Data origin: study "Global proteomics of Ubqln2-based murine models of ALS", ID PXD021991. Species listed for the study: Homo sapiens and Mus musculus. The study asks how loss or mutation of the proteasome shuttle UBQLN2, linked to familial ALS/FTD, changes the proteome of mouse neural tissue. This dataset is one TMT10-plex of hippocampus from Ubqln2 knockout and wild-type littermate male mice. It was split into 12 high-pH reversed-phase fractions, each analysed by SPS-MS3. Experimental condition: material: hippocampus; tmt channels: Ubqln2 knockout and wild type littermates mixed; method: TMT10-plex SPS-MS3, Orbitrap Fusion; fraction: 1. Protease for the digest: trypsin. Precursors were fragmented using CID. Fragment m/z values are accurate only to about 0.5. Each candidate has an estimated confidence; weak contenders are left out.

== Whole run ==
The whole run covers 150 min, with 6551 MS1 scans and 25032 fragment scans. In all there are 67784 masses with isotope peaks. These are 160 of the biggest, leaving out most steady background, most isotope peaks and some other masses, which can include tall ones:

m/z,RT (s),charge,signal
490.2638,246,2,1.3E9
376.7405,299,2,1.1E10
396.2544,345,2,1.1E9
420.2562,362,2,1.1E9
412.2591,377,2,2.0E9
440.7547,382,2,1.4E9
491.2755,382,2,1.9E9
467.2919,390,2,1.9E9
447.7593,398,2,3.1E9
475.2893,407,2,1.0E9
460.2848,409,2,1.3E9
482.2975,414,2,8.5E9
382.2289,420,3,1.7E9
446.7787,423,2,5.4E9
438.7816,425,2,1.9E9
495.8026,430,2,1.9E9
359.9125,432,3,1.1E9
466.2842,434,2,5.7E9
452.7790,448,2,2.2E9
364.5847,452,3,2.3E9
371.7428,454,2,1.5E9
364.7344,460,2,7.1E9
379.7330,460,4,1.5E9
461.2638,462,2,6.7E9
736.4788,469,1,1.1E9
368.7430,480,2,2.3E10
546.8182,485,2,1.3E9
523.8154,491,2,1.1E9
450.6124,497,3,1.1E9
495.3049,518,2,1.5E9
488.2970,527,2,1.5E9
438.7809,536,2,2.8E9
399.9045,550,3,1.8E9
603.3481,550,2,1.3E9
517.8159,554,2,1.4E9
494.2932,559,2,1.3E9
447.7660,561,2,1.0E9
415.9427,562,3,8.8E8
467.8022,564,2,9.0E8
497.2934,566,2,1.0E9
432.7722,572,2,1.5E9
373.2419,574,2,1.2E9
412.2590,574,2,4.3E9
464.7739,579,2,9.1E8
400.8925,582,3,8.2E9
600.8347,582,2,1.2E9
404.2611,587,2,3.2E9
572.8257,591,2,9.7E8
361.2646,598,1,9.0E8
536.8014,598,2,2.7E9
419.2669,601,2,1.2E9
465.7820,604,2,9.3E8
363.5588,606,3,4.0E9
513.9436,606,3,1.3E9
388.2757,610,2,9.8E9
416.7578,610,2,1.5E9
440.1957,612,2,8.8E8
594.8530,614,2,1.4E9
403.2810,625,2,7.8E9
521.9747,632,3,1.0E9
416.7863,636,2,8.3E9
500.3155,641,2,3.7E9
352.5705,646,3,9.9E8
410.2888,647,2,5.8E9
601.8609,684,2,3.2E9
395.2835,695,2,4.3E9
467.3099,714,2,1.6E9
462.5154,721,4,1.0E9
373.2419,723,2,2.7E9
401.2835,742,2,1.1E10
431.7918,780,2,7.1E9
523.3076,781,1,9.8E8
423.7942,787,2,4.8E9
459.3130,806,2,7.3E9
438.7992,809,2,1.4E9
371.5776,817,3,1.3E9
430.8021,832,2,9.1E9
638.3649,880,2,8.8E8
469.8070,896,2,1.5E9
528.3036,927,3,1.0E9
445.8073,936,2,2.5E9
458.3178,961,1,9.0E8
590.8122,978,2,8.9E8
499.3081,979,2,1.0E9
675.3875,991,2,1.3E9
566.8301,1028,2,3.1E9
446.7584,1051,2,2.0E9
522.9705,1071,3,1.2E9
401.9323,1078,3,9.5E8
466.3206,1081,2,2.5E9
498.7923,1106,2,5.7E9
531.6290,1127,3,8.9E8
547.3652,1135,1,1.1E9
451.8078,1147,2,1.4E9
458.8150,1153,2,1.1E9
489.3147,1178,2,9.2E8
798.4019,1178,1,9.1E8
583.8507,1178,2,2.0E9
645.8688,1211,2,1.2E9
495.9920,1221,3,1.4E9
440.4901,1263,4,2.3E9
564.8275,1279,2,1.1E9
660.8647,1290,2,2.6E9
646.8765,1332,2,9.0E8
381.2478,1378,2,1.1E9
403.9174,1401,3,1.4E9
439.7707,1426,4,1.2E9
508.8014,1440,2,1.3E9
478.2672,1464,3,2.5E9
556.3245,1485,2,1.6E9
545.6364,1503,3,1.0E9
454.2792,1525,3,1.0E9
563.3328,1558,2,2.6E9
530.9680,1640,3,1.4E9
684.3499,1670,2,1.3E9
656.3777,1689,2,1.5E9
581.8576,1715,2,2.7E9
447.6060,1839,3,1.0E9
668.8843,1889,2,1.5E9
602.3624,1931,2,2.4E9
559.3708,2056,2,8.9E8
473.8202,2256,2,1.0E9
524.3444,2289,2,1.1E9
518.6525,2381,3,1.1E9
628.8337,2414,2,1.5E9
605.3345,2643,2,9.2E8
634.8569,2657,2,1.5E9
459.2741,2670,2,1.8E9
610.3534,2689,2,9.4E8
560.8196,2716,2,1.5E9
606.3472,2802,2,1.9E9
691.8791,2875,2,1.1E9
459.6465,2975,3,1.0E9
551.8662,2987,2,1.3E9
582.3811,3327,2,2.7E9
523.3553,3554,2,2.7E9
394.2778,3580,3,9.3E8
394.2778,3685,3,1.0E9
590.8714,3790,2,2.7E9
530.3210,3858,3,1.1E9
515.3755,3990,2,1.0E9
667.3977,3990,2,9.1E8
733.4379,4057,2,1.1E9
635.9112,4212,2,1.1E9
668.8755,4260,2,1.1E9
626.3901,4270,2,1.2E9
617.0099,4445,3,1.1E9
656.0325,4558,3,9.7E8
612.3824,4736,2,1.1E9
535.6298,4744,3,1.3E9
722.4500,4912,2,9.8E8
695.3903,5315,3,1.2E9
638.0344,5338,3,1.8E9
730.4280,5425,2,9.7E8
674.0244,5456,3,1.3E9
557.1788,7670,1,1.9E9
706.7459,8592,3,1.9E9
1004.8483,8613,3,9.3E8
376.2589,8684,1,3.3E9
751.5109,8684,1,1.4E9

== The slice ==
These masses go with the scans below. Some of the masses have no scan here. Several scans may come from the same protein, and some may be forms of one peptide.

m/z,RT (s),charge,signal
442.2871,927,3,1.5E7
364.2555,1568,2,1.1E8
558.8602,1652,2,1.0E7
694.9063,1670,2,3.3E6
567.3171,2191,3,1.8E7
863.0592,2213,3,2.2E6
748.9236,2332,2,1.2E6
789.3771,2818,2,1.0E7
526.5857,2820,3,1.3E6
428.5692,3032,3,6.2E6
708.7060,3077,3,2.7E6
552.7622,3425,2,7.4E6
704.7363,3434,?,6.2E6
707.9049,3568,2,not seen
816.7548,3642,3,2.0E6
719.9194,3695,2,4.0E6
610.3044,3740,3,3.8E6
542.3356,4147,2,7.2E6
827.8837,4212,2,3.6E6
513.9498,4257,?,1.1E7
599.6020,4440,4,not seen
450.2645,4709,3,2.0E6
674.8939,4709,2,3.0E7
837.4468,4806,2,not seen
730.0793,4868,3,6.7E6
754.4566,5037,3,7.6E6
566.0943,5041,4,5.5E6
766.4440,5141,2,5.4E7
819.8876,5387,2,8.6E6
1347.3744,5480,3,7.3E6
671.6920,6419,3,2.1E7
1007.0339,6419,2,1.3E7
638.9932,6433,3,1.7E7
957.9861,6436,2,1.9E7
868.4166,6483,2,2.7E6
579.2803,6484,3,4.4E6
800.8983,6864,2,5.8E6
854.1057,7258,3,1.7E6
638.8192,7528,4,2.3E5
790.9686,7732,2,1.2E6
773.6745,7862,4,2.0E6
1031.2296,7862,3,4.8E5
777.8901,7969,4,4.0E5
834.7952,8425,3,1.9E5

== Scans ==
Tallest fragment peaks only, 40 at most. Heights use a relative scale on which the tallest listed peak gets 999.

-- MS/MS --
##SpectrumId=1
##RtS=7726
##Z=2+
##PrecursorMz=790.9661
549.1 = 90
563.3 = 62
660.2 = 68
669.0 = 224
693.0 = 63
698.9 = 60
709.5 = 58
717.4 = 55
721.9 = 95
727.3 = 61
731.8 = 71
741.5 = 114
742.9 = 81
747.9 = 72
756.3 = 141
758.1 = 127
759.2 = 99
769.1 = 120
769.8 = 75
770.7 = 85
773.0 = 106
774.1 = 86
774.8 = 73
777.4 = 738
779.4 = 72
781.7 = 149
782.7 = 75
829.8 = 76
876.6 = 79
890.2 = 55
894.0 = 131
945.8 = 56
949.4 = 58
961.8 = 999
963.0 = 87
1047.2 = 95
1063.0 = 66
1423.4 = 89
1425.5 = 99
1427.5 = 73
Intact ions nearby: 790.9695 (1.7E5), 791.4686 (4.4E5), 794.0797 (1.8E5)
Candidate sequences: no confident match

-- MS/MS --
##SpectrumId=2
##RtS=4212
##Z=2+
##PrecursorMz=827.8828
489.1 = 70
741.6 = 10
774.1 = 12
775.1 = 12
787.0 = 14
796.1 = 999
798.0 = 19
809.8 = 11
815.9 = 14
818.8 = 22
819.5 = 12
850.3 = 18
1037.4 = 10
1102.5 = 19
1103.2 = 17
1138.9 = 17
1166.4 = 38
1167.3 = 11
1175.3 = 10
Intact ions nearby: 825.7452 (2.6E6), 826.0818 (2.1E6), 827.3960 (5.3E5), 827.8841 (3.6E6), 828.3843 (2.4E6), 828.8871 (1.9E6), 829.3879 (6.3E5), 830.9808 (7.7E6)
Candidate sequences:
1. (+229.16)-WM(+15.99)LEMTEGPC(+57.02)R [favoured, 80%]
2. (+229.16)-WMLEM(+15.99)TEGPC(+57.02)R [outside chance, 5%]
These differ only in where the modification sits.
Protein: WD repeat and FYVE domain-containing protein 3 (Wdfy3, Q6VNB8)
Assigned peaks (top candidate):
| m/z | ion |
|---|---|
| 489.1 | y4 |
| 818.8 | parent-H2O++ |
| 1166.4 | b7 |
| 1167.3 | b7 isotope |

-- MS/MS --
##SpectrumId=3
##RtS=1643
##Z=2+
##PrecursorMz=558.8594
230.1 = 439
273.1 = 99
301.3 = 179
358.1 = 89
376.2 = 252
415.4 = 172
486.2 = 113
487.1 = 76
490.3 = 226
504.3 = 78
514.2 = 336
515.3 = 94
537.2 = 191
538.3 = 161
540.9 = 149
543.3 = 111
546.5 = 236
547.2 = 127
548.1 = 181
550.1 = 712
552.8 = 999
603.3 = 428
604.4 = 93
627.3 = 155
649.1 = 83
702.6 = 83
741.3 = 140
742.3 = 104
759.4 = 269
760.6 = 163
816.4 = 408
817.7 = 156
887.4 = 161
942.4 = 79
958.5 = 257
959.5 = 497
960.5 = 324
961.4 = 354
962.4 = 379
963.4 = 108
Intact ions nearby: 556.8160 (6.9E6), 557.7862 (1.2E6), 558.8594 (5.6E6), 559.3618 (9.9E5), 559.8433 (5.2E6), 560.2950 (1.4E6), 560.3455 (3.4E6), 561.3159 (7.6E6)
Candidate sequences:
1. (+229.16)-AGGVLNK(+229.16) [secure, 99%]
Protein: Neuronal tyrosine-phosphorylated phosphoinositide-3-kinase adapter 1 (Nyap1, Q6PFX7)
Assigned peaks:
| m/z | ion |
|---|---|
| 273.1 | a1 |
| 358.1 | b2 |
| 376.2 | y1 |
| 490.3 | y2 |
| 514.2 | b4 |
| 515.3 | b4 isotope |
| 550.1 | parent-H2O++ |
| 603.3 | y3 |
| 604.4 | y3 isotope |
| 627.3 | b5 |
| 741.3 | b6 |
| 759.4 | y5 |
| 816.4 | y6 |

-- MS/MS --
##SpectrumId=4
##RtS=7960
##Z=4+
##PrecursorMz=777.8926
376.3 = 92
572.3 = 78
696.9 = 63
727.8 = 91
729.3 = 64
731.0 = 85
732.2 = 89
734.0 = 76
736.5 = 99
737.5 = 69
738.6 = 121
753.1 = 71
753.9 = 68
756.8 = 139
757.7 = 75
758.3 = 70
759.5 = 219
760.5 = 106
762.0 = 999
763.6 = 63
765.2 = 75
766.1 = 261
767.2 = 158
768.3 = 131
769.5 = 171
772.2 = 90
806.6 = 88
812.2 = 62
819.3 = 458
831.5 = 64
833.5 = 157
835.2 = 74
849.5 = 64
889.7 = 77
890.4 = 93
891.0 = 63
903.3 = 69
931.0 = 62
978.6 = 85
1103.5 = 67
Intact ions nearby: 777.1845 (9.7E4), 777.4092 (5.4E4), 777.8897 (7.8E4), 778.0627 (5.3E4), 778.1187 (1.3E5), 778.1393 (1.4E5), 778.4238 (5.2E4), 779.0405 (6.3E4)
Candidate sequences:
1. (+229.16)-INFQTPGM(+15.99)LSHPPIPITDMAEHMER selected as M+1 [uncertain, 60%]
Protein: Receptor-type tyrosine-protein phosphatase S (Ptprs, B0V2N1), if the peptide is right
Assigned peaks:
| m/z | ion |
|---|---|
| 572.3 | y4 |
| 732.2 | b4 |
| 736.5 | b11++ |
| 772.2 | y6 |
| 819.3 | y14++ |
| 833.5 | b5 or b13++ |
| 890.4 | b14++ |
| 903.3 | y7 |
| 931.0 | y16++ |
| 978.6 | b24+++ or y17-H2O++ |

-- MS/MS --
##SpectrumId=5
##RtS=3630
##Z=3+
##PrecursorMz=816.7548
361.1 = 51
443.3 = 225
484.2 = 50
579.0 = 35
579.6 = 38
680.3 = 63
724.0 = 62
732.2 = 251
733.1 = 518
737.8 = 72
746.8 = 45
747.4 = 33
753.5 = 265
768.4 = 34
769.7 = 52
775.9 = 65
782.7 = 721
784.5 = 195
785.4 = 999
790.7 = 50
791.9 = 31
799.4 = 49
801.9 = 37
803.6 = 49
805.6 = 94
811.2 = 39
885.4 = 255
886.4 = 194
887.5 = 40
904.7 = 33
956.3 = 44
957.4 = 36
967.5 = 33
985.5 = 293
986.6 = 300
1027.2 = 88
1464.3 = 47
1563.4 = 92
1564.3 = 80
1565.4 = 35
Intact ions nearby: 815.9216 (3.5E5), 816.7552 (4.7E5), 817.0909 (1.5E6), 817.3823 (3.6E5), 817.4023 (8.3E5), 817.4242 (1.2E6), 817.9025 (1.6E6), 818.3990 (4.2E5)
Candidate sequences:
1. (+229.16)-QVLGAESAPPGQQAPPNTDWR [probable, 90%]
Protein: Protocadherin gamma-C3 (PCDHGC3, Q9UN70, Homo sapiens)
Assigned peaks:
| m/z | ion |
|---|---|
| 361.1 | y2 |
| 443.3 | y7++ |
| 680.3 | b5-H2O |
| 732.2 | y13++ |
| 737.8 | b13-H2O++ |
| 746.8 | b13++ |
| 782.7 | b14++ |
| 799.4 | a6 |
| 885.4 | y7 |
| 956.3 | y8 |
| 967.5 | b8-H2O |
| 985.5 | b8 |
| 986.6 | b18++ |

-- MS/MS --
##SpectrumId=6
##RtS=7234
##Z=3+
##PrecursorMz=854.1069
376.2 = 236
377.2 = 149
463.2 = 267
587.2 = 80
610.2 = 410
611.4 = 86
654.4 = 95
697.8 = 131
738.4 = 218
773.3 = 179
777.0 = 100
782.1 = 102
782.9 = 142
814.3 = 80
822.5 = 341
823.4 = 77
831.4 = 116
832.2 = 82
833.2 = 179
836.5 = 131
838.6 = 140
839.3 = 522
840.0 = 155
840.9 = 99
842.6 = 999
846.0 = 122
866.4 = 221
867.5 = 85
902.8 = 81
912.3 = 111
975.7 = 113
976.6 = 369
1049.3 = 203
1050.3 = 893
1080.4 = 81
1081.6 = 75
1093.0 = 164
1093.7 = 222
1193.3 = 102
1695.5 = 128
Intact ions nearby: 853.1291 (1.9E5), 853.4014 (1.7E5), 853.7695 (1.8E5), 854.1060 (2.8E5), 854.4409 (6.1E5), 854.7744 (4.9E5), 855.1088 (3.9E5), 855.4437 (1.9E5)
Candidate sequences:
1. (+229.16)-FPLGGDDEVM(+15.99)SSTLQQFSK(+229.16) [probable, 90%]
Protein: DCC-interacting protein 13-alpha (Appl1, Q8K3H0)
Assigned peaks:
| m/z | ion |
|---|---|
| 376.2 | y1 |
| 463.2 | y2 |
| 587.2 | b3 |
| 610.2 | y3 |
| 611.4 | y3 isotope |
| 697.8 | b11++ |
| 738.4 | y4 |
| 839.3 | b14-H2O++ |
| 866.4 | y5 |
| 867.5 | y5 isotope |
| 902.8 | b15-H2O++ |
| 912.3 | b15++ |
| 1049.3 | b17++ |
| 1093.0 | b18++ or y18++ |

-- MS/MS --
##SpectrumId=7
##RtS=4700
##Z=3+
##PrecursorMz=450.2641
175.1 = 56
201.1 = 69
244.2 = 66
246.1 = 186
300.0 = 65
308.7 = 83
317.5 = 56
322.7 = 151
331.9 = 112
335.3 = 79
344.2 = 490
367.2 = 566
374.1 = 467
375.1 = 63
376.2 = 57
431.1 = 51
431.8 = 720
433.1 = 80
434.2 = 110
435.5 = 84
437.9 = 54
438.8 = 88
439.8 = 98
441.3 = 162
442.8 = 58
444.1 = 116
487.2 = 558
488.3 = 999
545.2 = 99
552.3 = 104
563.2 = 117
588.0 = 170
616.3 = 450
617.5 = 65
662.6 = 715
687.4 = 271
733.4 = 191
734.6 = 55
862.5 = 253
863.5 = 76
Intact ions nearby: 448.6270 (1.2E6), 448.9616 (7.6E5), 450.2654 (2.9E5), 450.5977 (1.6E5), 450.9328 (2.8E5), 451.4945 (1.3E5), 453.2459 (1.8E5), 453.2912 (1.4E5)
Candidate sequences:
1. (+229.16)-VFSVAELQAR [secure, 99%]
Protein: Trafficking protein particle complex subunit 5 (Trappc5, Q9CQA1)
Assigned peaks:
| m/z | ion |
|---|---|
| 175.1 | y1 |
| 244.2 | y4++ |
| 246.1 | y2 |
| 308.7 | y5++ |
| 331.9 | b4++ |
| 335.3 | y6-H2O++ |
| 344.2 | y6++ |
| 367.2 | b5++ |
| 374.1 | y3 |
| 375.1 | y3 isotope |
| 431.8 | b6++ |
| 487.2 | y4 |
| 488.3 | b7++ |
| 545.2 | b3-H2O |
| 552.3 | b8++ |
| 563.2 | b3 |
| 588.0 | b9++ |
| 616.3 | y5 |
| 662.6 | b4 |
| 687.4 | y6 |
| 733.4 | b5 |
| 862.5 | b6 |
| 863.5 | b6 isotope |

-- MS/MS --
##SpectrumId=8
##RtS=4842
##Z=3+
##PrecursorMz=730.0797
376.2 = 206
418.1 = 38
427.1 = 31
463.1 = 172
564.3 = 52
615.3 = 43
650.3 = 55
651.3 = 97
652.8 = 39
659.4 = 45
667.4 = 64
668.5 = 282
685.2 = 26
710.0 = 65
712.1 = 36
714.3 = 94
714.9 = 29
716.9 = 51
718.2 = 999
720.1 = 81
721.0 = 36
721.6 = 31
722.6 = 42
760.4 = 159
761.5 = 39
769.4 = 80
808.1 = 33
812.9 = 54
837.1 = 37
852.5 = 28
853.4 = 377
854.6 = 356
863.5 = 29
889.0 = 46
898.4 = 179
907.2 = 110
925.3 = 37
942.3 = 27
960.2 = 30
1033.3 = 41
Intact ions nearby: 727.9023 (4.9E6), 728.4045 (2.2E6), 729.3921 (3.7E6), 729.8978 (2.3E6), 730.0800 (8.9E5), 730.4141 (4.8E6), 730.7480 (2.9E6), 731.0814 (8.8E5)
Candidate sequences:
1. (+229.16)-NLPISVPGPSSSTASTSK(+229.16) [probable, 90%]
Protein: Serine/threonine-protein phosphatase 4 regulatory subunit 4 (Ppp4r4, Q8C0Y0)
Assigned peaks:
| m/z | ion |
|---|---|
| 376.2 | y1 |
| 463.1 | y2 |
| 564.3 | y3 |
| 650.3 | b4-NH3 |
| 651.3 | y4 |
| 667.4 | b4 |
| 668.5 | y12++ |
| 718.2 | y13++ |
| 760.4 | b14-H2O++ |
| 769.4 | b14++ |
| 812.9 | b15++ |
| 853.4 | b6 |
| 863.5 | b16++ |
| 898.4 | b17-H2O++ or b17-NH3++ |
| 907.2 | b17++ |

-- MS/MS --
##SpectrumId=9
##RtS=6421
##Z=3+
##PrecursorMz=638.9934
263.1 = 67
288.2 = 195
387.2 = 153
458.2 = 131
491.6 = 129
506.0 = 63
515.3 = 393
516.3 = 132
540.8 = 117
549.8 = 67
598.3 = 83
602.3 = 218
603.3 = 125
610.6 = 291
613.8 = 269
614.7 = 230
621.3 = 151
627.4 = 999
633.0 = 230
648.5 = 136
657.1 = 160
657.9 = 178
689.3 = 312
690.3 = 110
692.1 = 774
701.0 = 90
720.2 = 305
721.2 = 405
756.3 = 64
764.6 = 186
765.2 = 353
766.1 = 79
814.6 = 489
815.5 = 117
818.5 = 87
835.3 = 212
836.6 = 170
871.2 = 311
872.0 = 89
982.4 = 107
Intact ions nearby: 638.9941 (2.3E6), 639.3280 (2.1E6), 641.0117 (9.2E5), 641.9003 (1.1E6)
Candidate sequences:
1. (+229.16)-FETIDFDESSGAVLR [secure, 99%]
Protein: Receptor-type tyrosine-protein phosphatase S (Ptprs, B0V2N1)
Assigned peaks:
| m/z | ion |
|---|---|
| 288.2 | y2 |
| 387.2 | y3 |
| 458.2 | y4 |
| 506.0 | b2 |
| 515.3 | y5 |
| 516.3 | y5 isotope |
| 540.8 | y10++ |
| 598.3 | y11++ |
| 602.3 | y6 |
| 613.8 | b8++ |
| 633.0 | parent-H2O+++ |
| 648.5 | b9-H2O++ |
| 689.3 | y7 |
| 690.3 | y7 isotope |
| 692.1 | b10-H2O++ |
| 701.0 | b10++ |
| 720.2 | b11-H2O++ or b4 |
| 765.2 | b12++ |
| 814.6 | b13++ |
| 835.3 | b5 |
| 871.2 | b14++ |
| 982.4 | b6 |

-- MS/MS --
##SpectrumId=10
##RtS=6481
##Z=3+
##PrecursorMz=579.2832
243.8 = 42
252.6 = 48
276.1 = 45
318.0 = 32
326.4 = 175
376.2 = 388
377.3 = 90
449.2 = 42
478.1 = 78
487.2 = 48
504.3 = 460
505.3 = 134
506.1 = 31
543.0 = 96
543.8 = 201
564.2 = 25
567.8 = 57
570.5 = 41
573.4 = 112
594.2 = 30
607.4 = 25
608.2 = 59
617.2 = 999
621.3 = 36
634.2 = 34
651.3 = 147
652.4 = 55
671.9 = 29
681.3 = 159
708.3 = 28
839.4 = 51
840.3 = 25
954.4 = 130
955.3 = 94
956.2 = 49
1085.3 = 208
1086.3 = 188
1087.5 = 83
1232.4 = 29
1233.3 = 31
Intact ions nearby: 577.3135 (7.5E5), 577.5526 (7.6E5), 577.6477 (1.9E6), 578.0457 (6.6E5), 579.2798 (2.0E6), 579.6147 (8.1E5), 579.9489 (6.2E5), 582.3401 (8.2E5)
Candidate sequences:
1. (+229.16)-MEMSMDMFQK(+229.16) [secure, 99%]
Protein: Serine/threonine-protein phosphatase 4 regulatory subunit 4 (Ppp4r4, Q8C0Y0)
Assigned peaks:
| m/z | ion |
|---|---|
| 252.6 | y2++ |
| 326.4 | y3++ |
| 376.2 | y1 |
| 377.3 | y1 isotope |
| 449.2 | y5++ |
| 478.1 | b6++ |
| 487.2 | y2-NH3 |
| 504.3 | y2 |
| 505.3 | y2 isotope |
| 543.0 | b7++ |
| 573.4 | parent-H2O+++ |
| 617.2 | b8++ |
| 621.3 | b3 |
| 651.3 | y3 |
| 652.4 | y3 isotope |
| 671.9 | b9-H2O++ |
| 708.3 | b4 |
| 839.4 | b5 |
| 840.3 | b5 isotope |
| 954.4 | b6 |
| 955.3 | b6 isotope |
| 1085.3 | b7 |
| 1232.4 | b8 |

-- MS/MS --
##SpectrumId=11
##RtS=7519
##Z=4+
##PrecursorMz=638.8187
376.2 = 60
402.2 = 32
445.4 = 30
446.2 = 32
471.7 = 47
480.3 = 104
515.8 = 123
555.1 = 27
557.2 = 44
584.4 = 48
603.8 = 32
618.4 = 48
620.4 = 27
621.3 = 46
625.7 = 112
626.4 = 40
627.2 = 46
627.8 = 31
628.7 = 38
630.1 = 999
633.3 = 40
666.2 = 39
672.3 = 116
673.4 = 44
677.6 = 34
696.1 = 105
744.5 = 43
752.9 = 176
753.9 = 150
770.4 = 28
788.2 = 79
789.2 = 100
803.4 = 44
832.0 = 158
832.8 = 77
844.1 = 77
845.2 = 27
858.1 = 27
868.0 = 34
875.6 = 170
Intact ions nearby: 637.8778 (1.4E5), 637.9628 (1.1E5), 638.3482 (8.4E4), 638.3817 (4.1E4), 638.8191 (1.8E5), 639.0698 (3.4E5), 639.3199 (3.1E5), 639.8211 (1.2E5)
Candidate sequences:
1. (+229.16)-TIIDMSSANGVDYVIMGM(+15.99)PHR [uncertain, 50%]
2. (+229.16)-TIIDMSSANGVDYVIM(+15.99)GMPHR [uncertain, 40%]
These differ only in where the modification sits.
Protein: 2-oxoglutarate dehydrogenase complex component E1 (Ogdh, Q60597)
Assigned peaks (top candidate):
| m/z | ion |
|---|---|
| 557.2 | b3 |
| 672.3 | b4 |
| 673.4 | b4 isotope |
| 696.1 | y12++ |
| 752.9 | y13++ |
| 803.4 | b5 |
| 832.0 | y15++ |
| 875.6 | y16++ |

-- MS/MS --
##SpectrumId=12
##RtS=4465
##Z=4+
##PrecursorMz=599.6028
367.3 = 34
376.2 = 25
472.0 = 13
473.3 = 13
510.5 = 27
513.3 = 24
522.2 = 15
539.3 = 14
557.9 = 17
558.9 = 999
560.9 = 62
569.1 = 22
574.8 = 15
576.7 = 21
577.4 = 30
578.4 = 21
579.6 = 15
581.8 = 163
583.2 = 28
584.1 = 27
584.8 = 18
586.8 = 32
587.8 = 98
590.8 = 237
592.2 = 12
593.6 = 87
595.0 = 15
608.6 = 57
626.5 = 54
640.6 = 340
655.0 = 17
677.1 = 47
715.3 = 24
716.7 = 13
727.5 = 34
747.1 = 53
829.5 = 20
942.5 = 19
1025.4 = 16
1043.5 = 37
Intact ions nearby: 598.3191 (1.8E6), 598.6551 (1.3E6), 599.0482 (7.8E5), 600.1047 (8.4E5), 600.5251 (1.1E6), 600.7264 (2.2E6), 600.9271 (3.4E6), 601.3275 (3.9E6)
Candidate sequences:
1. (+229.16)-IGSLDNITHVPGGGN(+0.98)K(+229.16)K(+229.16) [probable, 90%]
Protein: Microtubule-associated protein tau (Mapt, P10637)
Assigned peaks:
| m/z | ion |
|---|---|
| 367.3 | y2++ |
| 376.2 | y1 |
| 513.3 | b8-H2O++ |
| 558.9 | y7++ |
| 581.8 | b9-H2O++ |
| 590.8 | b9++ |
| 593.6 | y13-H2O+++ or y13-NH3+++ |
| 608.6 | y8++ |
| 640.6 | b10++ |
| 677.1 | y9++ |
| 715.3 | b5 |
| 727.5 | y10++ |
| 829.5 | b6 |
| 1043.5 | b8 |

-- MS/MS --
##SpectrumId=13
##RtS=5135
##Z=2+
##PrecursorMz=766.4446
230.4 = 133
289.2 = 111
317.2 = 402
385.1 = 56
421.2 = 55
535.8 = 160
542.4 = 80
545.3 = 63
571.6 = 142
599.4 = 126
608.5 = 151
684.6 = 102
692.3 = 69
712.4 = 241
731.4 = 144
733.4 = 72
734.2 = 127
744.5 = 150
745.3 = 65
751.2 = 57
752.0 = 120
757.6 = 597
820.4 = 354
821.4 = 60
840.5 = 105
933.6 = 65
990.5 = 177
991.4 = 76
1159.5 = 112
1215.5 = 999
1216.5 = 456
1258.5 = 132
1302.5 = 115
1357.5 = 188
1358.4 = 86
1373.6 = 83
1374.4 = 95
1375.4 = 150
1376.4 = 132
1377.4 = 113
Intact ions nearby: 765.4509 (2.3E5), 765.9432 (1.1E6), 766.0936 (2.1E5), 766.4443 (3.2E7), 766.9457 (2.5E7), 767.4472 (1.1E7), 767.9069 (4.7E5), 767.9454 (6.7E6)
Candidate sequences:
1. (+229.16)-SPQGLGAFTAVVR [secure, 99%]
Protein: Receptor-type tyrosine-protein phosphatase S (Ptprs, B0V2N1)
Assigned peaks:
| m/z | ion |
|---|---|
| 289.2 | a1 |
| 317.2 | b1 |
| 542.4 | b3 |
| 545.3 | y5 |
| 599.4 | b4 |
| 608.5 | y12++ |
| 692.3 | y6 |
| 712.4 | b5 |
| 751.2 | b6-H2O |
| 757.6 | parent-H2O++ |
| 820.4 | y8 |
| 821.4 | y8 isotope |
| 840.5 | b7 |
| 933.6 | y9 |
| 990.5 | y10 |
| 991.4 | y10 isotope |
| 1159.5 | b10 |
| 1215.5 | y12 |
| 1216.5 | y12 isotope |
| 1258.5 | b11 |
| 1357.5 | b12 |
| 1358.4 | b12 isotope |

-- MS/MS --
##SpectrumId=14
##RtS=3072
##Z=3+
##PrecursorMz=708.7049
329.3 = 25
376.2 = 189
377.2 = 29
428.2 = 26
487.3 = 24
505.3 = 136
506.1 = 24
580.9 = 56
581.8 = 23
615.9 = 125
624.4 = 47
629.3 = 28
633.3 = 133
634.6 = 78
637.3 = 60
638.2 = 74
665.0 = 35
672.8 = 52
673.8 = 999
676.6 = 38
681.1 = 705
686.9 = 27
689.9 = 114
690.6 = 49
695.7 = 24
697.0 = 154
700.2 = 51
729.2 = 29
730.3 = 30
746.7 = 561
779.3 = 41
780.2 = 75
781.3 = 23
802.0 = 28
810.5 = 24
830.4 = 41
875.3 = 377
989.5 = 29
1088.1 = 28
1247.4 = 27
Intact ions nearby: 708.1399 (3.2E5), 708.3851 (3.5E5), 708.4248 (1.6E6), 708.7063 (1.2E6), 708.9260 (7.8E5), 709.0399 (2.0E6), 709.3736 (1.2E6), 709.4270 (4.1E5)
Candidate sequences:
1. (+229.16)-QGDGATAC(+57.02)TSSILQEK(+229.16) [probable, 90%]
Protein: Membrane-associated phosphatidylinositol transfer protein 3 (Pitpnm3, Q3UHE1)
Assigned peaks:
| m/z | ion |
|---|---|
| 376.2 | y1 |
| 377.2 | y1 isotope |
| 505.3 | y2 |
| 506.1 | y2 isotope |
| 580.9 | b10-H2O++ |
| 624.4 | b11-H2O++ |
| 633.3 | y3 |
| 681.1 | b12-H2O++ |
| 689.9 | b12++ |
| 746.7 | b13++ |
| 810.5 | b14++ |
| 830.4 | b7 |
| 875.3 | b15++ |

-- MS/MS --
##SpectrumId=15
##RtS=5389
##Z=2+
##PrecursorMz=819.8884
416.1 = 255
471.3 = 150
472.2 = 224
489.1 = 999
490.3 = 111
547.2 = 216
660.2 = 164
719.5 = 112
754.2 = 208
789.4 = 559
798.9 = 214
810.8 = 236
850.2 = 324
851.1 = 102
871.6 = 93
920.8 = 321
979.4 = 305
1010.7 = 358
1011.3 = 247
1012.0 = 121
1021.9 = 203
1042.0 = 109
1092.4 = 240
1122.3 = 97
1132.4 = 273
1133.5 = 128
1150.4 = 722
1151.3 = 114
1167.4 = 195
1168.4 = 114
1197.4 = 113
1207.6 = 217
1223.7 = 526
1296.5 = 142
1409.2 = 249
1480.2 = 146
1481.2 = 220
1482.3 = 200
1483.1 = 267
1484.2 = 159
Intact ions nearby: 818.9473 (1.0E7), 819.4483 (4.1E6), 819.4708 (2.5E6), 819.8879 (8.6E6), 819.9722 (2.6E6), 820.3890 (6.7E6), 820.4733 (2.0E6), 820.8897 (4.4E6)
Candidate sequences:
1. (+229.16)-WMLEMTEGPC(+57.02)R [secure, 99%]
Protein: WD repeat and FYVE domain-containing protein 3 (Wdfy3, Q6VNB8)
Assigned peaks:
| m/z | ion |
|---|---|
| 416.1 | b1 |
| 471.3 | y4-H2O |
| 472.2 | y4-NH3 |
| 489.1 | y4 |
| 490.3 | y4 isotope |
| 547.2 | b2 |
| 660.2 | b3 |
| 719.5 | y6 |
| 789.4 | b4 |
| 810.8 | parent-H2O++ |
| 850.2 | y7 |
| 851.1 | y7 isotope |
| 979.4 | y8 |
| 1092.4 | y9 |
| 1132.4 | b7-H2O |
| 1133.5 | b7-H2O isotope |
| 1150.4 | b7 |
| 1151.3 | b7 isotope |
| 1207.6 | b8 |
| 1223.7 | y10 |

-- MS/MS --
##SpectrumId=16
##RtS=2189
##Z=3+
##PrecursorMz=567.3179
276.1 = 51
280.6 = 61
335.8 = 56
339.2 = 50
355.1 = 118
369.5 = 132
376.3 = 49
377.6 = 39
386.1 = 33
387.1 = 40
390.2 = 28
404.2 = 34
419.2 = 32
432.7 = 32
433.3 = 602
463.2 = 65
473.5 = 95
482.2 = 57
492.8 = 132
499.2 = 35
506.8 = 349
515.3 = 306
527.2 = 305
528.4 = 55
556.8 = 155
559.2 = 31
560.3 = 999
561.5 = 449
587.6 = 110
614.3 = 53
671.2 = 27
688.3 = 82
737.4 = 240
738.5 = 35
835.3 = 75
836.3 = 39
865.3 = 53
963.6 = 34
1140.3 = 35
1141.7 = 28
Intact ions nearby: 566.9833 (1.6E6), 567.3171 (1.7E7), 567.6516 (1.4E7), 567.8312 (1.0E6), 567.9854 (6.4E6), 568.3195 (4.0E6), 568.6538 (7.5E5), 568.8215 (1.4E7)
Candidate sequences:
1. (+229.16)-C(+57.02)HPLQFQPSK(+229.16) [secure, 99%]
Protein: Isoform ATE1-2 of Arginyl-tRNA--protein transferase 1 (Ate1, Q9Z2A5-2) (or a close relative)
Assigned peaks:
| m/z | ion |
|---|---|
| 280.6 | y3++ |
| 369.5 | b4++ |
| 376.3 | y1 |
| 390.2 | b1 |
| 433.3 | b5++ |
| 463.2 | y2 |
| 473.5 | y6-H2O++ |
| 482.2 | y6++ |
| 499.2 | a2 |
| 506.8 | b6++ |
| 527.2 | b2 |
| 560.3 | y3 |
| 587.6 | y8++ |
| 688.3 | y4 |
| 737.4 | b4 |
| 738.5 | b4 isotope |
| 835.3 | y5 |
| 836.3 | y5 isotope |
| 865.3 | b5 |

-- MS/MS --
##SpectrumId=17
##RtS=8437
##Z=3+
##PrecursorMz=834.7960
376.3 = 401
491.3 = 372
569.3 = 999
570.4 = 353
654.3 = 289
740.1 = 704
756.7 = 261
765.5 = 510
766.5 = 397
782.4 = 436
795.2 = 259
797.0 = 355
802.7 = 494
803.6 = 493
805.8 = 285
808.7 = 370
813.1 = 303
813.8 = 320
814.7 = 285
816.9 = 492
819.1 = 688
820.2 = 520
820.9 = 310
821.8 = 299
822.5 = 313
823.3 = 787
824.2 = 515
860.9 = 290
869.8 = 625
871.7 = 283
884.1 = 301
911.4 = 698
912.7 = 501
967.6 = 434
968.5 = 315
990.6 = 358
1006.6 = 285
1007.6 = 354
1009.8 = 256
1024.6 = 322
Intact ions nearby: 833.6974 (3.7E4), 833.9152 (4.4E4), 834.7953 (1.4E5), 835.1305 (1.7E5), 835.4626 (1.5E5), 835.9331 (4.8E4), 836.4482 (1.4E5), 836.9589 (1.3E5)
Candidate sequences:
1. (+229.16)-LILPVGPAGGN(+0.98)QMLEQYDK(+229.16) [favoured, 70%]
2. (+229.16)-LILPVGPAGGNQ(+0.98)MLEQYDK(+229.16) [outside chance, 25%]
These differ only in where the modification sits.
Protein: Protein-L-isoaspartate(D-aspartate) O-methyltransferase (Pcmt1, P23506)
Assigned peaks (top candidate):
| m/z | ion |
|---|---|
| 376.3 | y1 |
| 491.3 | y2 |
| 569.3 | b3 |
| 570.4 | b3 isotope |
| 654.3 | y3 |
| 740.1 | b13++ |
| 756.7 | y11++ |
| 765.5 | b5 |
| 782.4 | y4 |
| 797.0 | b14++ |
| 822.5 | b6 |
| 869.8 | y14++ |
| 911.4 | y5 |
| 967.6 | y16++ |
| 990.6 | b8 |
| 1006.6 | b17++ |
| 1024.6 | y6 |

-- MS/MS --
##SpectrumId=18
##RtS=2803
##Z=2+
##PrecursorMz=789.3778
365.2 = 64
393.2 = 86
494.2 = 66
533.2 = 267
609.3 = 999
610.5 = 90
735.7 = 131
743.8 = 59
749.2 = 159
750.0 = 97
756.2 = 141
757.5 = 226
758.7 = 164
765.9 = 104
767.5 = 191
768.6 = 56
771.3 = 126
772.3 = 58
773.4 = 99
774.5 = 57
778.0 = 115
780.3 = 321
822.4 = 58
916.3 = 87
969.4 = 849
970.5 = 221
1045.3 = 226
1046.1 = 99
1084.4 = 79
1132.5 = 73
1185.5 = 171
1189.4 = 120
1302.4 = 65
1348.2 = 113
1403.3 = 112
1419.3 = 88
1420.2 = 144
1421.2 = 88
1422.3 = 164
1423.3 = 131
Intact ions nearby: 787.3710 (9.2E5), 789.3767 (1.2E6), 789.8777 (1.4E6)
Candidate sequences:
1. (+229.16)-YTDFC(+57.02)ESGLTR [secure, 99%]
Protein: Corticotropin-releasing factor-binding protein (Crhbp, Q60571)
Assigned peaks:
| m/z | ion |
|---|---|
| 365.2 | a1 |
| 393.2 | b1 |
| 494.2 | b2 |
| 533.2 | y5 |
| 609.3 | b3 |
| 756.2 | b4 |
| 780.3 | parent-H2O++ |
| 822.4 | y7 |
| 916.3 | b5 |
| 969.4 | y8 |
| 970.5 | y8 isotope |
| 1045.3 | b6 |
| 1046.1 | b6 isotope |
| 1084.4 | y9 |
| 1132.5 | b7 |
| 1185.5 | y10 |
| 1189.4 | b8 |
| 1302.4 | b9 |

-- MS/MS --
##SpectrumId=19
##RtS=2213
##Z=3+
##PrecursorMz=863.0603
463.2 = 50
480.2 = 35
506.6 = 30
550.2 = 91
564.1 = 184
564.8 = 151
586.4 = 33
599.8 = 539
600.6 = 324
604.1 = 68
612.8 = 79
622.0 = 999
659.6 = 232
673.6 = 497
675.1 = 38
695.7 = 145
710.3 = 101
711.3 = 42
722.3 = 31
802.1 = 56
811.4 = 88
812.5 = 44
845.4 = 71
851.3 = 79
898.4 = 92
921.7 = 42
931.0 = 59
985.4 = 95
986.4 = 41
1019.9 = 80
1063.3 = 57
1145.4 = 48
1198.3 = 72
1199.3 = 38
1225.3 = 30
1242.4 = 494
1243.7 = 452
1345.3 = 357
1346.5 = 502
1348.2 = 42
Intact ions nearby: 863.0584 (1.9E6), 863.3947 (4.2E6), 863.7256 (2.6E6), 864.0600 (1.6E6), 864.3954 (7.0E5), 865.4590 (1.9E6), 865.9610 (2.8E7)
Candidate sequences:
1. (+229.16)-LHGEGC(+57.02)EDAFPC(+57.02)SSTC(+57.02)SSK(+229.16) [secure, 99%]
Protein: Inositol polyphosphate-4-phosphatase type I A (Inpp4a, Q9EPW0)
Assigned peaks:
| m/z | ion |
|---|---|
| 463.2 | y2 |
| 480.2 | b2 |
| 506.6 | b7++ |
| 550.2 | y3 |
| 564.1 | b8++ |
| 599.8 | b9++ |
| 612.8 | y9-H2O++ |
| 622.0 | y9++ |
| 673.6 | b10++ |
| 695.7 | y10++ |
| 710.3 | y4 |
| 711.3 | y4 isotope |
| 811.4 | y5 |
| 812.5 | y5 isotope |
| 845.4 | b13++ |
| 898.4 | y6 |
| 985.4 | y7 |
| 986.4 | y7 isotope |
| 1145.4 | y8 |
| 1198.3 | b9 |
| 1199.3 | b9 isotope |
| 1242.4 | y9 |
| 1345.3 | b10 |

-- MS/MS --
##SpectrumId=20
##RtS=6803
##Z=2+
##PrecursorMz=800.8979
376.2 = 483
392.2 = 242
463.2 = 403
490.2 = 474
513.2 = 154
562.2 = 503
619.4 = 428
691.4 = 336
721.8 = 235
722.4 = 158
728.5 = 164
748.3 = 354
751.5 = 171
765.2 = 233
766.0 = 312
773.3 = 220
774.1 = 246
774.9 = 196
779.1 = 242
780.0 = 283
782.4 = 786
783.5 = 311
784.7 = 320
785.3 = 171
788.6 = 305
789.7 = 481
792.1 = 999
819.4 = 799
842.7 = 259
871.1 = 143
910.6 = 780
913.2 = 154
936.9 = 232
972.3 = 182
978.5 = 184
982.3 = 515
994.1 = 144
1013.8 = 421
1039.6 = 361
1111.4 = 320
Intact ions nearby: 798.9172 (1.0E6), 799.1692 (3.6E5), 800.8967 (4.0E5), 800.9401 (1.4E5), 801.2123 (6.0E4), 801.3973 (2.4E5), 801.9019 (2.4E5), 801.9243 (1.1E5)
Candidate sequences:
1. (+229.16)-M(+15.99)GSGIQYGDASLR(+0.98) [uncertain, 40%]
2. (+229.16)-PYEC(+57.02)TQC(+57.02)GK(+229.16) [outside chance, 15%]
The fragments do not clearly separate these candidates.
Protein: Ras-related protein Rab-4B (RAB4B, P61018, Homo sapiens), if the peptide is right
Assigned peaks (top candidate):
| m/z | ion |
|---|---|
| 376.2 | y3 |
| 562.2 | y5 |
| 619.4 | y6 |
| 691.4 | b5 |
| 782.4 | y7 |
| 783.5 | y7 isotope |
| 792.1 | parent-H2O++ |
| 819.4 | b6 |
| 910.6 | y8 |
| 1039.6 | b8 |

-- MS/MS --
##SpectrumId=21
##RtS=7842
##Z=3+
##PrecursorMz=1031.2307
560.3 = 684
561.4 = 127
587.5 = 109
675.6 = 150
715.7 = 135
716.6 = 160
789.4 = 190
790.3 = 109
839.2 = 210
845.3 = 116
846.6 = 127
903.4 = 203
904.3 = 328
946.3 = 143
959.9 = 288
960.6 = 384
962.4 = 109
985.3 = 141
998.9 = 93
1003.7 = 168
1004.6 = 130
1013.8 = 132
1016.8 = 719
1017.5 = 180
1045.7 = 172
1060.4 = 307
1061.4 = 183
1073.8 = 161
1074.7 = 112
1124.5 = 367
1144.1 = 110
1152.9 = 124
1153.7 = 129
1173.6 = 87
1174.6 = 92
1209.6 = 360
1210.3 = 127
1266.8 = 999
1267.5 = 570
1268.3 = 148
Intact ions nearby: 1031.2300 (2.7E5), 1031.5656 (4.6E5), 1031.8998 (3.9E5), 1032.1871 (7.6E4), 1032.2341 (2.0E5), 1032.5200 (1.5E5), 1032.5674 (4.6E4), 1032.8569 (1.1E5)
Candidate sequences:
1. (+229.16)-K(+229.16)PAAGC(+57.02)GGTGDFVELLGGTGLDPSK(+229.16) [secure, 99%]
Protein: Corticotropin-releasing factor-binding protein (Crhbp, Q60571)
Assigned peaks:
| m/z | ion |
|---|---|
| 560.3 | y3 |
| 561.4 | y3 isotope |
| 587.5 | b1 or y10++ |
| 715.7 | b11++ |
| 789.4 | b12++ |
| 839.2 | b13++ |
| 845.3 | y6 |
| 903.4 | b14++ |
| 946.3 | y7 |
| 959.9 | b15++ |
| 1003.7 | y8 |
| 1004.6 | y8 isotope |
| 1016.8 | b16++ |
| 1060.4 | y9 |
| 1061.4 | y9 isotope |
| 1073.8 | b18++ |
| 1124.5 | b19++ |
| 1152.9 | b20++ |
| 1173.6 | y10 |
| 1209.6 | b21++ |
| 1266.8 | b22++ |

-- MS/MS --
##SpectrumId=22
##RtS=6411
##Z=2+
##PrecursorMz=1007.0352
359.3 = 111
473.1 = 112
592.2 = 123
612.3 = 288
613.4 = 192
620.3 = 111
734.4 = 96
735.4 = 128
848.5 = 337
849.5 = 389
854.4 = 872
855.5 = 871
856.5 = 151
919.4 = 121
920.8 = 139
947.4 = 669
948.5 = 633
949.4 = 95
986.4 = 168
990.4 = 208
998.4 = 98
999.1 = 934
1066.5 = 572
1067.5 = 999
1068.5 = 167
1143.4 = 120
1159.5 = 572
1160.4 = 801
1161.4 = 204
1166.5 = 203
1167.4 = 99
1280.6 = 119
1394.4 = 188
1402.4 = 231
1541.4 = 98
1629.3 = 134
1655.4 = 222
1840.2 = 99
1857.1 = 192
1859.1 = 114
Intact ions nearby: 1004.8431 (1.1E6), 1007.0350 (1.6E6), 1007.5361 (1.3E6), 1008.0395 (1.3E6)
Candidate sequences:
1. (+229.16)-ENFNNVPDLELNPIR [secure, 99%]
Protein: Calcineurin B homologous protein 3 (Tesc, Q9JKL5)
Assigned peaks:
| m/z | ion |
|---|---|
| 359.3 | b1 |
| 473.1 | b2 |
| 592.2 | a3 |
| 612.3 | y5 |
| 620.3 | b3 |
| 734.4 | b4 |
| 848.5 | b5 |
| 854.4 | y7 |
| 919.4 | a6 |
| 947.4 | b6 |
| 1066.5 | y9 |
| 1159.5 | b8 |

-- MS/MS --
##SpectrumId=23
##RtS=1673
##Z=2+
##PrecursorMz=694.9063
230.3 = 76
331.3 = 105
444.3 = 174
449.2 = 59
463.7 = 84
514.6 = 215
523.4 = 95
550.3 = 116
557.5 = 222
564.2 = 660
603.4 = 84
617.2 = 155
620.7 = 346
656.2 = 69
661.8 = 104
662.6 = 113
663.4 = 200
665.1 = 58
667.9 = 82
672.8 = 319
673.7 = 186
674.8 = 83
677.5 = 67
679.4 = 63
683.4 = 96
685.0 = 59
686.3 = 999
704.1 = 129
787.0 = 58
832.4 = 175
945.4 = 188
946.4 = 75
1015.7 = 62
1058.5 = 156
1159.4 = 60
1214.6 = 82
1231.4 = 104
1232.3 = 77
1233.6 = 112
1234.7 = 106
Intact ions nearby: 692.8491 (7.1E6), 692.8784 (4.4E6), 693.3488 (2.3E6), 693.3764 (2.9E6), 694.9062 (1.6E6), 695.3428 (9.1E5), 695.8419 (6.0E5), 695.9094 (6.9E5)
Candidate sequences:
1. (+229.16)-TLLQTTGAQAR [secure, 99%]
Protein: DDHD domain containing 1 (Ddhd1, F8WIJ5)
Assigned peaks:
| m/z | ion |
|---|---|
| 331.3 | b1 |
| 444.3 | b2 |
| 557.5 | b3 |
| 603.4 | y6 |
| 686.3 | parent-H2O++ |
| 704.1 | y7 |
| 832.4 | y8 |
| 945.4 | y9 |
| 946.4 | y9 isotope |
| 1015.7 | b8 |
| 1058.5 | y10 |
| 1214.6 | b10 |

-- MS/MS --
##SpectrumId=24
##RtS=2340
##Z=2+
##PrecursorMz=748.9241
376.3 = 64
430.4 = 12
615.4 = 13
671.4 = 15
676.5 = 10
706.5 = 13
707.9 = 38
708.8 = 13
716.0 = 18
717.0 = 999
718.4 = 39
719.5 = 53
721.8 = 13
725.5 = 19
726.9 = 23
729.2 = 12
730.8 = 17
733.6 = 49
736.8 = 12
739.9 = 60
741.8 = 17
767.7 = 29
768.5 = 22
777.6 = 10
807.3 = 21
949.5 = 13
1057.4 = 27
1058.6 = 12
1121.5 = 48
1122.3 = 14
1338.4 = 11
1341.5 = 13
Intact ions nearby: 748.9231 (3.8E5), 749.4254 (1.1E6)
Candidate sequences:
1. (+229.16)-SIM(+15.99)LTSQDK(+229.16) [uncertain, 55%]
2. (+229.16)-LSLM(+15.99)SQTDK(+229.16) [outside chance, 10%]
The fragments do not clearly separate these candidates.
Protein: Ral guanine nucleotide dissociation stimulator-like 1 (Rgl1, Q60695), if the peptide is right
Assigned peaks (top candidate):
| m/z | ion |
|---|---|
| 376.3 | y1 |
| 739.9 | parent-H2O++ |
| 807.3 | y5 |
| 1121.5 | b8 |
| 1122.3 | b8 isotope |

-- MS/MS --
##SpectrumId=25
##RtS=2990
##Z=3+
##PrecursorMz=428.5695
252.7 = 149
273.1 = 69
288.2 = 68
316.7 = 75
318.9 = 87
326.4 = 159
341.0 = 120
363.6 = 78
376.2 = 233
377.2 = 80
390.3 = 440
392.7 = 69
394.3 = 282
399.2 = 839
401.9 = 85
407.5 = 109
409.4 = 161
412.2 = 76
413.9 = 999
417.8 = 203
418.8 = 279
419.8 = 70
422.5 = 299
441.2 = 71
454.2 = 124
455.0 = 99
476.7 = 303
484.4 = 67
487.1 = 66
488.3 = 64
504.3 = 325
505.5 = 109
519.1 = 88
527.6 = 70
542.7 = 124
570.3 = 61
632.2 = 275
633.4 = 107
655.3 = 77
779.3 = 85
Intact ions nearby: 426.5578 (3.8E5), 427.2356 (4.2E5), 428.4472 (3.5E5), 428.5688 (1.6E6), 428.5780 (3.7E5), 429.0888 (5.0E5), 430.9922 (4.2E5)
Candidate sequences:
1. (+229.16)-SDTVM(+15.99)EK(+229.16) [probable, 85%]
Protein: Abasic site processing protein HMCES (HMCES, Q96FZ2, Homo sapiens)
Assigned peaks:
| m/z | ion |
|---|---|
| 316.7 | b4++ |
| 376.2 | y1 or y4++ |
| 390.3 | b5++ |
| 417.8 | y5-H2O++ |
| 422.5 | parent-H2O+++ |
| 484.4 | y6++ |
| 632.2 | b4 |
| 633.4 | b4 isotope |
| 779.3 | b5 |

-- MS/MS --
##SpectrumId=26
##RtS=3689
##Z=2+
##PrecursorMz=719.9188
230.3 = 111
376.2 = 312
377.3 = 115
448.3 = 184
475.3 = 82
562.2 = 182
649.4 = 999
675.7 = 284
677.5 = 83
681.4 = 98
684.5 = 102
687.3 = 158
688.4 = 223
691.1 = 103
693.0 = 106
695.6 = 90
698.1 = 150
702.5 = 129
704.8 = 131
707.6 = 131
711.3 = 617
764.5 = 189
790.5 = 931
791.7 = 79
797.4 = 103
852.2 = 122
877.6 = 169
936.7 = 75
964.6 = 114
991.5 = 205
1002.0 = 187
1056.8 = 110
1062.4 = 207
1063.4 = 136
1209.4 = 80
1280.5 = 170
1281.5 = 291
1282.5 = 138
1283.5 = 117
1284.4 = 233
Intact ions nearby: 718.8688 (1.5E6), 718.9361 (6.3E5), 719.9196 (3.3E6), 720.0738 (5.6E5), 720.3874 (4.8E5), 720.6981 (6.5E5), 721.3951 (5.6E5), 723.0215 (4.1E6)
Candidate sequences:
1. (+229.16)-FANLDSSVK(+229.16) [secure, 99%]
Protein: Ral guanine nucleotide dissociation stimulator-like 1 (Rgl1, Q60695)
Assigned peaks:
| m/z | ion |
|---|---|
| 376.2 | y1 |
| 448.3 | b2 |
| 475.3 | y2 |
| 562.2 | b3 or y3 |
| 649.4 | y4 |
| 711.3 | parent-H2O++ |
| 764.5 | y5 |
| 790.5 | b5 |
| 877.6 | y6 or b6 |
| 936.7 | a7 |
| 964.6 | b7 |
| 991.5 | y7 |
| 1062.4 | y8 |

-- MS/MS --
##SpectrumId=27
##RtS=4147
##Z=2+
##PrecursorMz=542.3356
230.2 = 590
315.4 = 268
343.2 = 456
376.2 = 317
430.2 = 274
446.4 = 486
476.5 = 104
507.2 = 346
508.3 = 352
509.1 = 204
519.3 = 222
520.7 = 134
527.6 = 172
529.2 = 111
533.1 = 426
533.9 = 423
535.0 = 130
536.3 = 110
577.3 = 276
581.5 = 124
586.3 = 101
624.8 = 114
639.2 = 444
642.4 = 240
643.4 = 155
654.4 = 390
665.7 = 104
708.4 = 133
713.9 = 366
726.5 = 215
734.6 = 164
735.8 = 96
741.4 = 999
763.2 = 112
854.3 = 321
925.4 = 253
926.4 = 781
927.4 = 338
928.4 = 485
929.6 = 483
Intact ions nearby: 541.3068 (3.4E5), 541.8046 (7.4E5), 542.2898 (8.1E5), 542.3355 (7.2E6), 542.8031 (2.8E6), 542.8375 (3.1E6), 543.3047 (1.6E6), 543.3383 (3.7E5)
Candidate sequences: unidentified

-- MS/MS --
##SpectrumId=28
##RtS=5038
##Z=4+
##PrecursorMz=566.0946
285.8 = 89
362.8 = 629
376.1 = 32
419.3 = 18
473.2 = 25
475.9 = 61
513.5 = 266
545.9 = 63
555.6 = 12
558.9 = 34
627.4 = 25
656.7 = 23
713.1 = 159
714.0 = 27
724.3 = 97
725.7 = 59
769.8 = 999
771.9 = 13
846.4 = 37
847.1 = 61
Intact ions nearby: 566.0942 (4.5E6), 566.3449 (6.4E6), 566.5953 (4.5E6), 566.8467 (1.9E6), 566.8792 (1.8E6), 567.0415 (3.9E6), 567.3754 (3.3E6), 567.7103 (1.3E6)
Candidate sequences:
1. (+229.16)-AAGVPAAHPAPAALLPGPPK(+229.16) [probable, 90%]
Protein: Neuronal tyrosine-phosphorylated phosphoinositide-3-kinase adapter 1 (Nyap1, Q6PFX7)
Assigned peaks:
| m/z | ion |
|---|---|
| 285.8 | y3++ |
| 362.8 | y5++ |
| 376.1 | y1 |
| 473.2 | y2 |
| 475.9 | y7++ |
| 627.4 | y4 |
| 656.7 | b13++ |
| 713.1 | b14++ |
| 724.3 | y5 |
| 769.8 | b15++ |
| 846.4 | b17++ |

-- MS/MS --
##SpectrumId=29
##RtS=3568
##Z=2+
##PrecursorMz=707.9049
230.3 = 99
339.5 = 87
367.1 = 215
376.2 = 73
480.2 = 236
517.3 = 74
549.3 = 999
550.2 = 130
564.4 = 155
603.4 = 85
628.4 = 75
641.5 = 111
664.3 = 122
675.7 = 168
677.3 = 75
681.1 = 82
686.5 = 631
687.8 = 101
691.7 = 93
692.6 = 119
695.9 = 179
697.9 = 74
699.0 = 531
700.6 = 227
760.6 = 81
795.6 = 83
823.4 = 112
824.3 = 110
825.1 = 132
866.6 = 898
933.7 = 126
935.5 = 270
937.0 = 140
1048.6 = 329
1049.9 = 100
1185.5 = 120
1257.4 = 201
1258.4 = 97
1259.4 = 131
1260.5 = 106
Candidate sequences:
1. (+229.16)-HLGTLN(+0.98)FGGIR [secure, 98%]
Protein: V-type proton ATPase 116 kDa subunit a 1 (Atp6v0a1, Q9Z1G4)
Assigned peaks:
| m/z | ion |
|---|---|
| 367.1 | b1 |
| 376.2 | b5++ |
| 480.2 | b2 |
| 549.3 | y5 |
| 550.2 | y5 isotope |
| 564.4 | b9++ |
| 664.3 | y6 |
| 699.0 | parent-H2O++ |
| 866.6 | b6 |
| 935.5 | y9 |
| 1048.6 | y10 |

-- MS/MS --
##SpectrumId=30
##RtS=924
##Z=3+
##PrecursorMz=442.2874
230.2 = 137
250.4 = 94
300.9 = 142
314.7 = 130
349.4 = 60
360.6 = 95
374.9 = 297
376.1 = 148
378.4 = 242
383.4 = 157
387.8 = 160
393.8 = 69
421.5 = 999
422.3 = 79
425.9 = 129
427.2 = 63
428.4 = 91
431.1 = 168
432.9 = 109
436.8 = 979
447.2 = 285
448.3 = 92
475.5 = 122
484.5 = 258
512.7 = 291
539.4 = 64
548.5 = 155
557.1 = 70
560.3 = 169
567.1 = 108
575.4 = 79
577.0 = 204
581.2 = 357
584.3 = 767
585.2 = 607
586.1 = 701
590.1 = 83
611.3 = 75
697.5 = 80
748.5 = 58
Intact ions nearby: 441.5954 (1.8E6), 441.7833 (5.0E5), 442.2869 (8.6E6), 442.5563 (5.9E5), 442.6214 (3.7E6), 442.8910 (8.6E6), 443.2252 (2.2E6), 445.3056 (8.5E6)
Candidate sequences:
1. (+229.16)-LREHLAK(+229.16) [probable, 90%]
2. (+229.16)-LREHIAK(+229.16) [outside chance, 5%]
These differ only by I and L, which have the same mass.
Protein: Hypoxia up-regulated protein 1 (Hyou1, Q9JKR6) (or a close relative)
Assigned peaks (top candidate):
| m/z | ion |
|---|---|
| 314.7 | b3++ |
| 349.4 | y4++ |
| 376.1 | y1 |
| 383.4 | b4++ |
| 447.2 | y2 |
| 448.3 | y2 isotope |
| 475.5 | b6++ |
| 560.3 | y3 |
| 611.3 | b3-NH3 |
| 697.5 | y4 |
| 748.5 | b4-NH3 |

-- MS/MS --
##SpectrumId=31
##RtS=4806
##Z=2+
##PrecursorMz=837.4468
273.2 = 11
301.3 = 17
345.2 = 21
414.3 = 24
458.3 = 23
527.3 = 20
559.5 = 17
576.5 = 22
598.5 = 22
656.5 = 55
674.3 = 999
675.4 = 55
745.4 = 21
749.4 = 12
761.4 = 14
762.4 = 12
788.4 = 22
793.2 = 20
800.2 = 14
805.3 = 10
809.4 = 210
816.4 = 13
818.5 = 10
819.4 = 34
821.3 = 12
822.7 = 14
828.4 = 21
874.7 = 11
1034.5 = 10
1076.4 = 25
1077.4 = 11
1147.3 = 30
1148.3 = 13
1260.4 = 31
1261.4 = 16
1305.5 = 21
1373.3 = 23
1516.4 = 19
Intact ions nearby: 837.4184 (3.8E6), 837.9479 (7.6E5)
Candidate sequences:
1. (+229.16)-AILAFEC(+57.02)SPSPPR [probable, 90%]
Protein: XK-related protein 4 (Xkr4, Q5GH67)
Assigned peaks:
| m/z | ion |
|---|---|
| 414.3 | b2 |
| 598.5 | b4 |
| 745.4 | b5 |
| 828.4 | parent-H2O++ |
| 1034.5 | b7 |
| 1076.4 | y9 |
| 1077.4 | y9 isotope |
| 1147.3 | y10 |
| 1148.3 | y10 isotope |
| 1260.4 | y11 |
| 1261.4 | y11 isotope |
| 1305.5 | b10 |

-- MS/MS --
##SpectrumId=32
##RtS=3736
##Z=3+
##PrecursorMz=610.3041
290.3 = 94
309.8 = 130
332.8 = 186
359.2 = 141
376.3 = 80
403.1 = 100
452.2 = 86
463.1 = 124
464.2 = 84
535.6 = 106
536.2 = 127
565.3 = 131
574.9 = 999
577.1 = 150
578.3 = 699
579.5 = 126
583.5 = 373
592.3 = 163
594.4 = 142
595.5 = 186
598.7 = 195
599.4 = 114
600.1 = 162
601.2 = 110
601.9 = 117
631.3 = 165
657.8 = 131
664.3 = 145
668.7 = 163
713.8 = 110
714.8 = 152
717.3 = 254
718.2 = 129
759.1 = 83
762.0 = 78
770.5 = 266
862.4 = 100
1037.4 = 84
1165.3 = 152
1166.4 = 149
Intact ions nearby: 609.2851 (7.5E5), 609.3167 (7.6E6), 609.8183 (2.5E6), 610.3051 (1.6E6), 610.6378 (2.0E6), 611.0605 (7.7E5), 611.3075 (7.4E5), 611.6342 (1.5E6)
Candidate sequences:
1. (+229.16)-SM(+15.99)TVQDYQDLIDR [secure, 99%]
Protein: Isoform ATE1-2 of Arginyl-tRNA--protein transferase 1 (Ate1, Q9Z2A5-2) (or a close relative)
Assigned peaks:
| m/z | ion |
|---|---|
| 290.3 | y2 |
| 403.1 | y3 |
| 536.2 | b7++ |
| 565.3 | b3 |
| 583.5 | y9++ |
| 600.1 | b8++ |
| 631.3 | y5 |
| 664.3 | b4 |
| 713.8 | b10++ |
| 759.1 | y6 |
| 770.5 | b11++ |
| 1037.4 | y8 |
| 1165.3 | y9 |

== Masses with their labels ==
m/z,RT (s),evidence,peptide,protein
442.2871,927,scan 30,(+229.16)-LREHLAK(+229.16),Hyou1 (or a close relative)
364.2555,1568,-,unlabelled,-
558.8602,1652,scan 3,(+229.16)-AGGVLNK(+229.16),Nyap1
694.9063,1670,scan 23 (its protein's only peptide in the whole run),(+229.16)-TLLQTTGAQAR,Ddhd1 (rests on one peptide)
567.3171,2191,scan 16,(+229.16)-C(+57.02)HPLQFQPSK(+229.16),Ate1 (or a close relative)
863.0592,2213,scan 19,(+229.16)-LHGEGC(+57.02)EDAFPC(+57.02)SSTC(+57.02)SSK(+229.16),Inpp4a
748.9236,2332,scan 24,(+229.16)-SIM(+15.99)LTSQDK(+229.16) (uncertain),"Rgl1, if the peptide is right"
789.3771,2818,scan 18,(+229.16)-YTDFC(+57.02)ESGLTR,Crhbp
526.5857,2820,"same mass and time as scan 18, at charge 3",(+229.16)-YTDFC(+57.02)ESGLTR,Crhbp
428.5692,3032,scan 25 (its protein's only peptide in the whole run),(+229.16)-SDTVM(+15.99)EK(+229.16),HMCES (rests on one peptide)
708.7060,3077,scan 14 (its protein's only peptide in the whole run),(+229.16)-QGDGATAC(+57.02)TSSILQEK(+229.16),Pitpnm3 (rests on one peptide)
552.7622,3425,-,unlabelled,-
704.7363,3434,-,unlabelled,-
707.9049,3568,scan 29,(+229.16)-HLGTLN(+0.98)FGGIR,Atp6v0a1
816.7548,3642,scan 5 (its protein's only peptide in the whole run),(+229.16)-QVLGAESAPPGQQAPPNTDWR,PCDHGC3 (rests on one peptide)
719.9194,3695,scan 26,(+229.16)-FANLDSSVK(+229.16),Rgl1
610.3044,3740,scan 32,(+229.16)-SM(+15.99)TVQDYQDLIDR,Ate1 (or a close relative)
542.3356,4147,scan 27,unlabelled,-
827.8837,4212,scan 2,(+229.16)-WM(+15.99)LEMTEGPC(+57.02)R (site uncertain),Wdfy3
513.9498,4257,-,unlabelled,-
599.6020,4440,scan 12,(+229.16)-IGSLDNITHVPGGGN(+0.98)K(+229.16)K(+229.16),Mapt
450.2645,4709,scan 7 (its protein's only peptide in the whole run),(+229.16)-VFSVAELQAR,Trappc5 (rests on one peptide)
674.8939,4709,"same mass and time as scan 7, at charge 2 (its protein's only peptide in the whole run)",(+229.16)-VFSVAELQAR,Trappc5 (rests on one peptide)
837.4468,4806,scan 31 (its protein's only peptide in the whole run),(+229.16)-AILAFEC(+57.02)SPSPPR,Xkr4 (rests on one peptide)
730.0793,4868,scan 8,(+229.16)-NLPISVPGPSSSTASTSK(+229.16),Ppp4r4
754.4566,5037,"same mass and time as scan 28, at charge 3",(+229.16)-AAGVPAAHPAPAALLPGPPK(+229.16),Nyap1
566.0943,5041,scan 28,(+229.16)-AAGVPAAHPAPAALLPGPPK(+229.16),Nyap1
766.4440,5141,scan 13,(+229.16)-SPQGLGAFTAVVR,Ptprs
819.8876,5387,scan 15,(+229.16)-WMLEMTEGPC(+57.02)R,Wdfy3
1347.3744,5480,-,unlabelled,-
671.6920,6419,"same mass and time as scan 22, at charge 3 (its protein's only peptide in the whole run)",(+229.16)-ENFNNVPDLELNPIR,Tesc (rests on one peptide)
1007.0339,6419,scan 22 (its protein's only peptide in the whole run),(+229.16)-ENFNNVPDLELNPIR,Tesc (rests on one peptide)
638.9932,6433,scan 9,(+229.16)-FETIDFDESSGAVLR,Ptprs
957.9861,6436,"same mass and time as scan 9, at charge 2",(+229.16)-FETIDFDESSGAVLR,Ptprs
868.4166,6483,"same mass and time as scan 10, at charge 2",(+229.16)-MEMSMDMFQK(+229.16),Ppp4r4
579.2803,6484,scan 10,(+229.16)-MEMSMDMFQK(+229.16),Ppp4r4
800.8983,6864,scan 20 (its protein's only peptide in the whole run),(+229.16)-M(+15.99)GSGIQYGDASLR(+0.98) (only a guess),"RAB4B, if the peptide is right (rests on one peptide)"
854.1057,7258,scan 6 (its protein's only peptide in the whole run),(+229.16)-FPLGGDDEVM(+15.99)SSTLQQFSK(+229.16),Appl1 (rests on one peptide)
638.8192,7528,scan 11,(+229.16)-TIIDMSSANGVDYVIMGM(+15.99)PHR (site uncertain),Ogdh
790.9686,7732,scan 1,unlabelled,-
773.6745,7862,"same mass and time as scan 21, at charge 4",(+229.16)-K(+229.16)PAAGC(+57.02)GGTGDFVELLGGTGLDPSK(+229.16),Crhbp
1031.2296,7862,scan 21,(+229.16)-K(+229.16)PAAGC(+57.02)GGTGDFVELLGGTGLDPSK(+229.16),Crhbp
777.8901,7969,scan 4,(+229.16)-INFQTPGM(+15.99)LSHPPIPITDMAEHMER selected as M+1 (uncertain),"Ptprs, if the peptide is right"
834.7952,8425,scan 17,(+229.16)-LILPVGPAGGN(+0.98)QMLEQYDK(+229.16) (site uncertain),Pcmt1

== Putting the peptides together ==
- Scans 3 and 28: 2 peptides of Neuronal tyrosine-phosphorylated phosphoinositide-3-kinase adapter 1 (Nyap1, Q6PFX7). These scans cover residues 433-452 and 566-572 of its 833 residues.
- Scans 8 and 10: 2 peptides of Serine/threonine-protein phosphatase 4 regulatory subunit 4 (Ppp4r4, Q8C0Y0). These scans cover residues 680-689 and 748-765 of its 875 residues.
- Scans 9 and 13: 2 peptides of Receptor-type tyrosine-protein phosphatase S (Ptprs, B0V2N1). These scans cover residues 78-92 and 585-597 of its 1907 residues. Scan 4 may belong here too.
- Scans 16 and 32: 2 peptides of Isoform ATE1-2 of Arginyl-tRNA--protein transferase 1 (Ate1, Q9Z2A5-2). These scans cover residues 41-53 and 79-88 of its 516 residues. Each could also come from a close relative.
- Scans 18 and 21: 2 peptides of Corticotropin-releasing factor-binding protein (Crhbp, Q60571). These scans cover residues 137-147 and 232-256 of its 322 residues.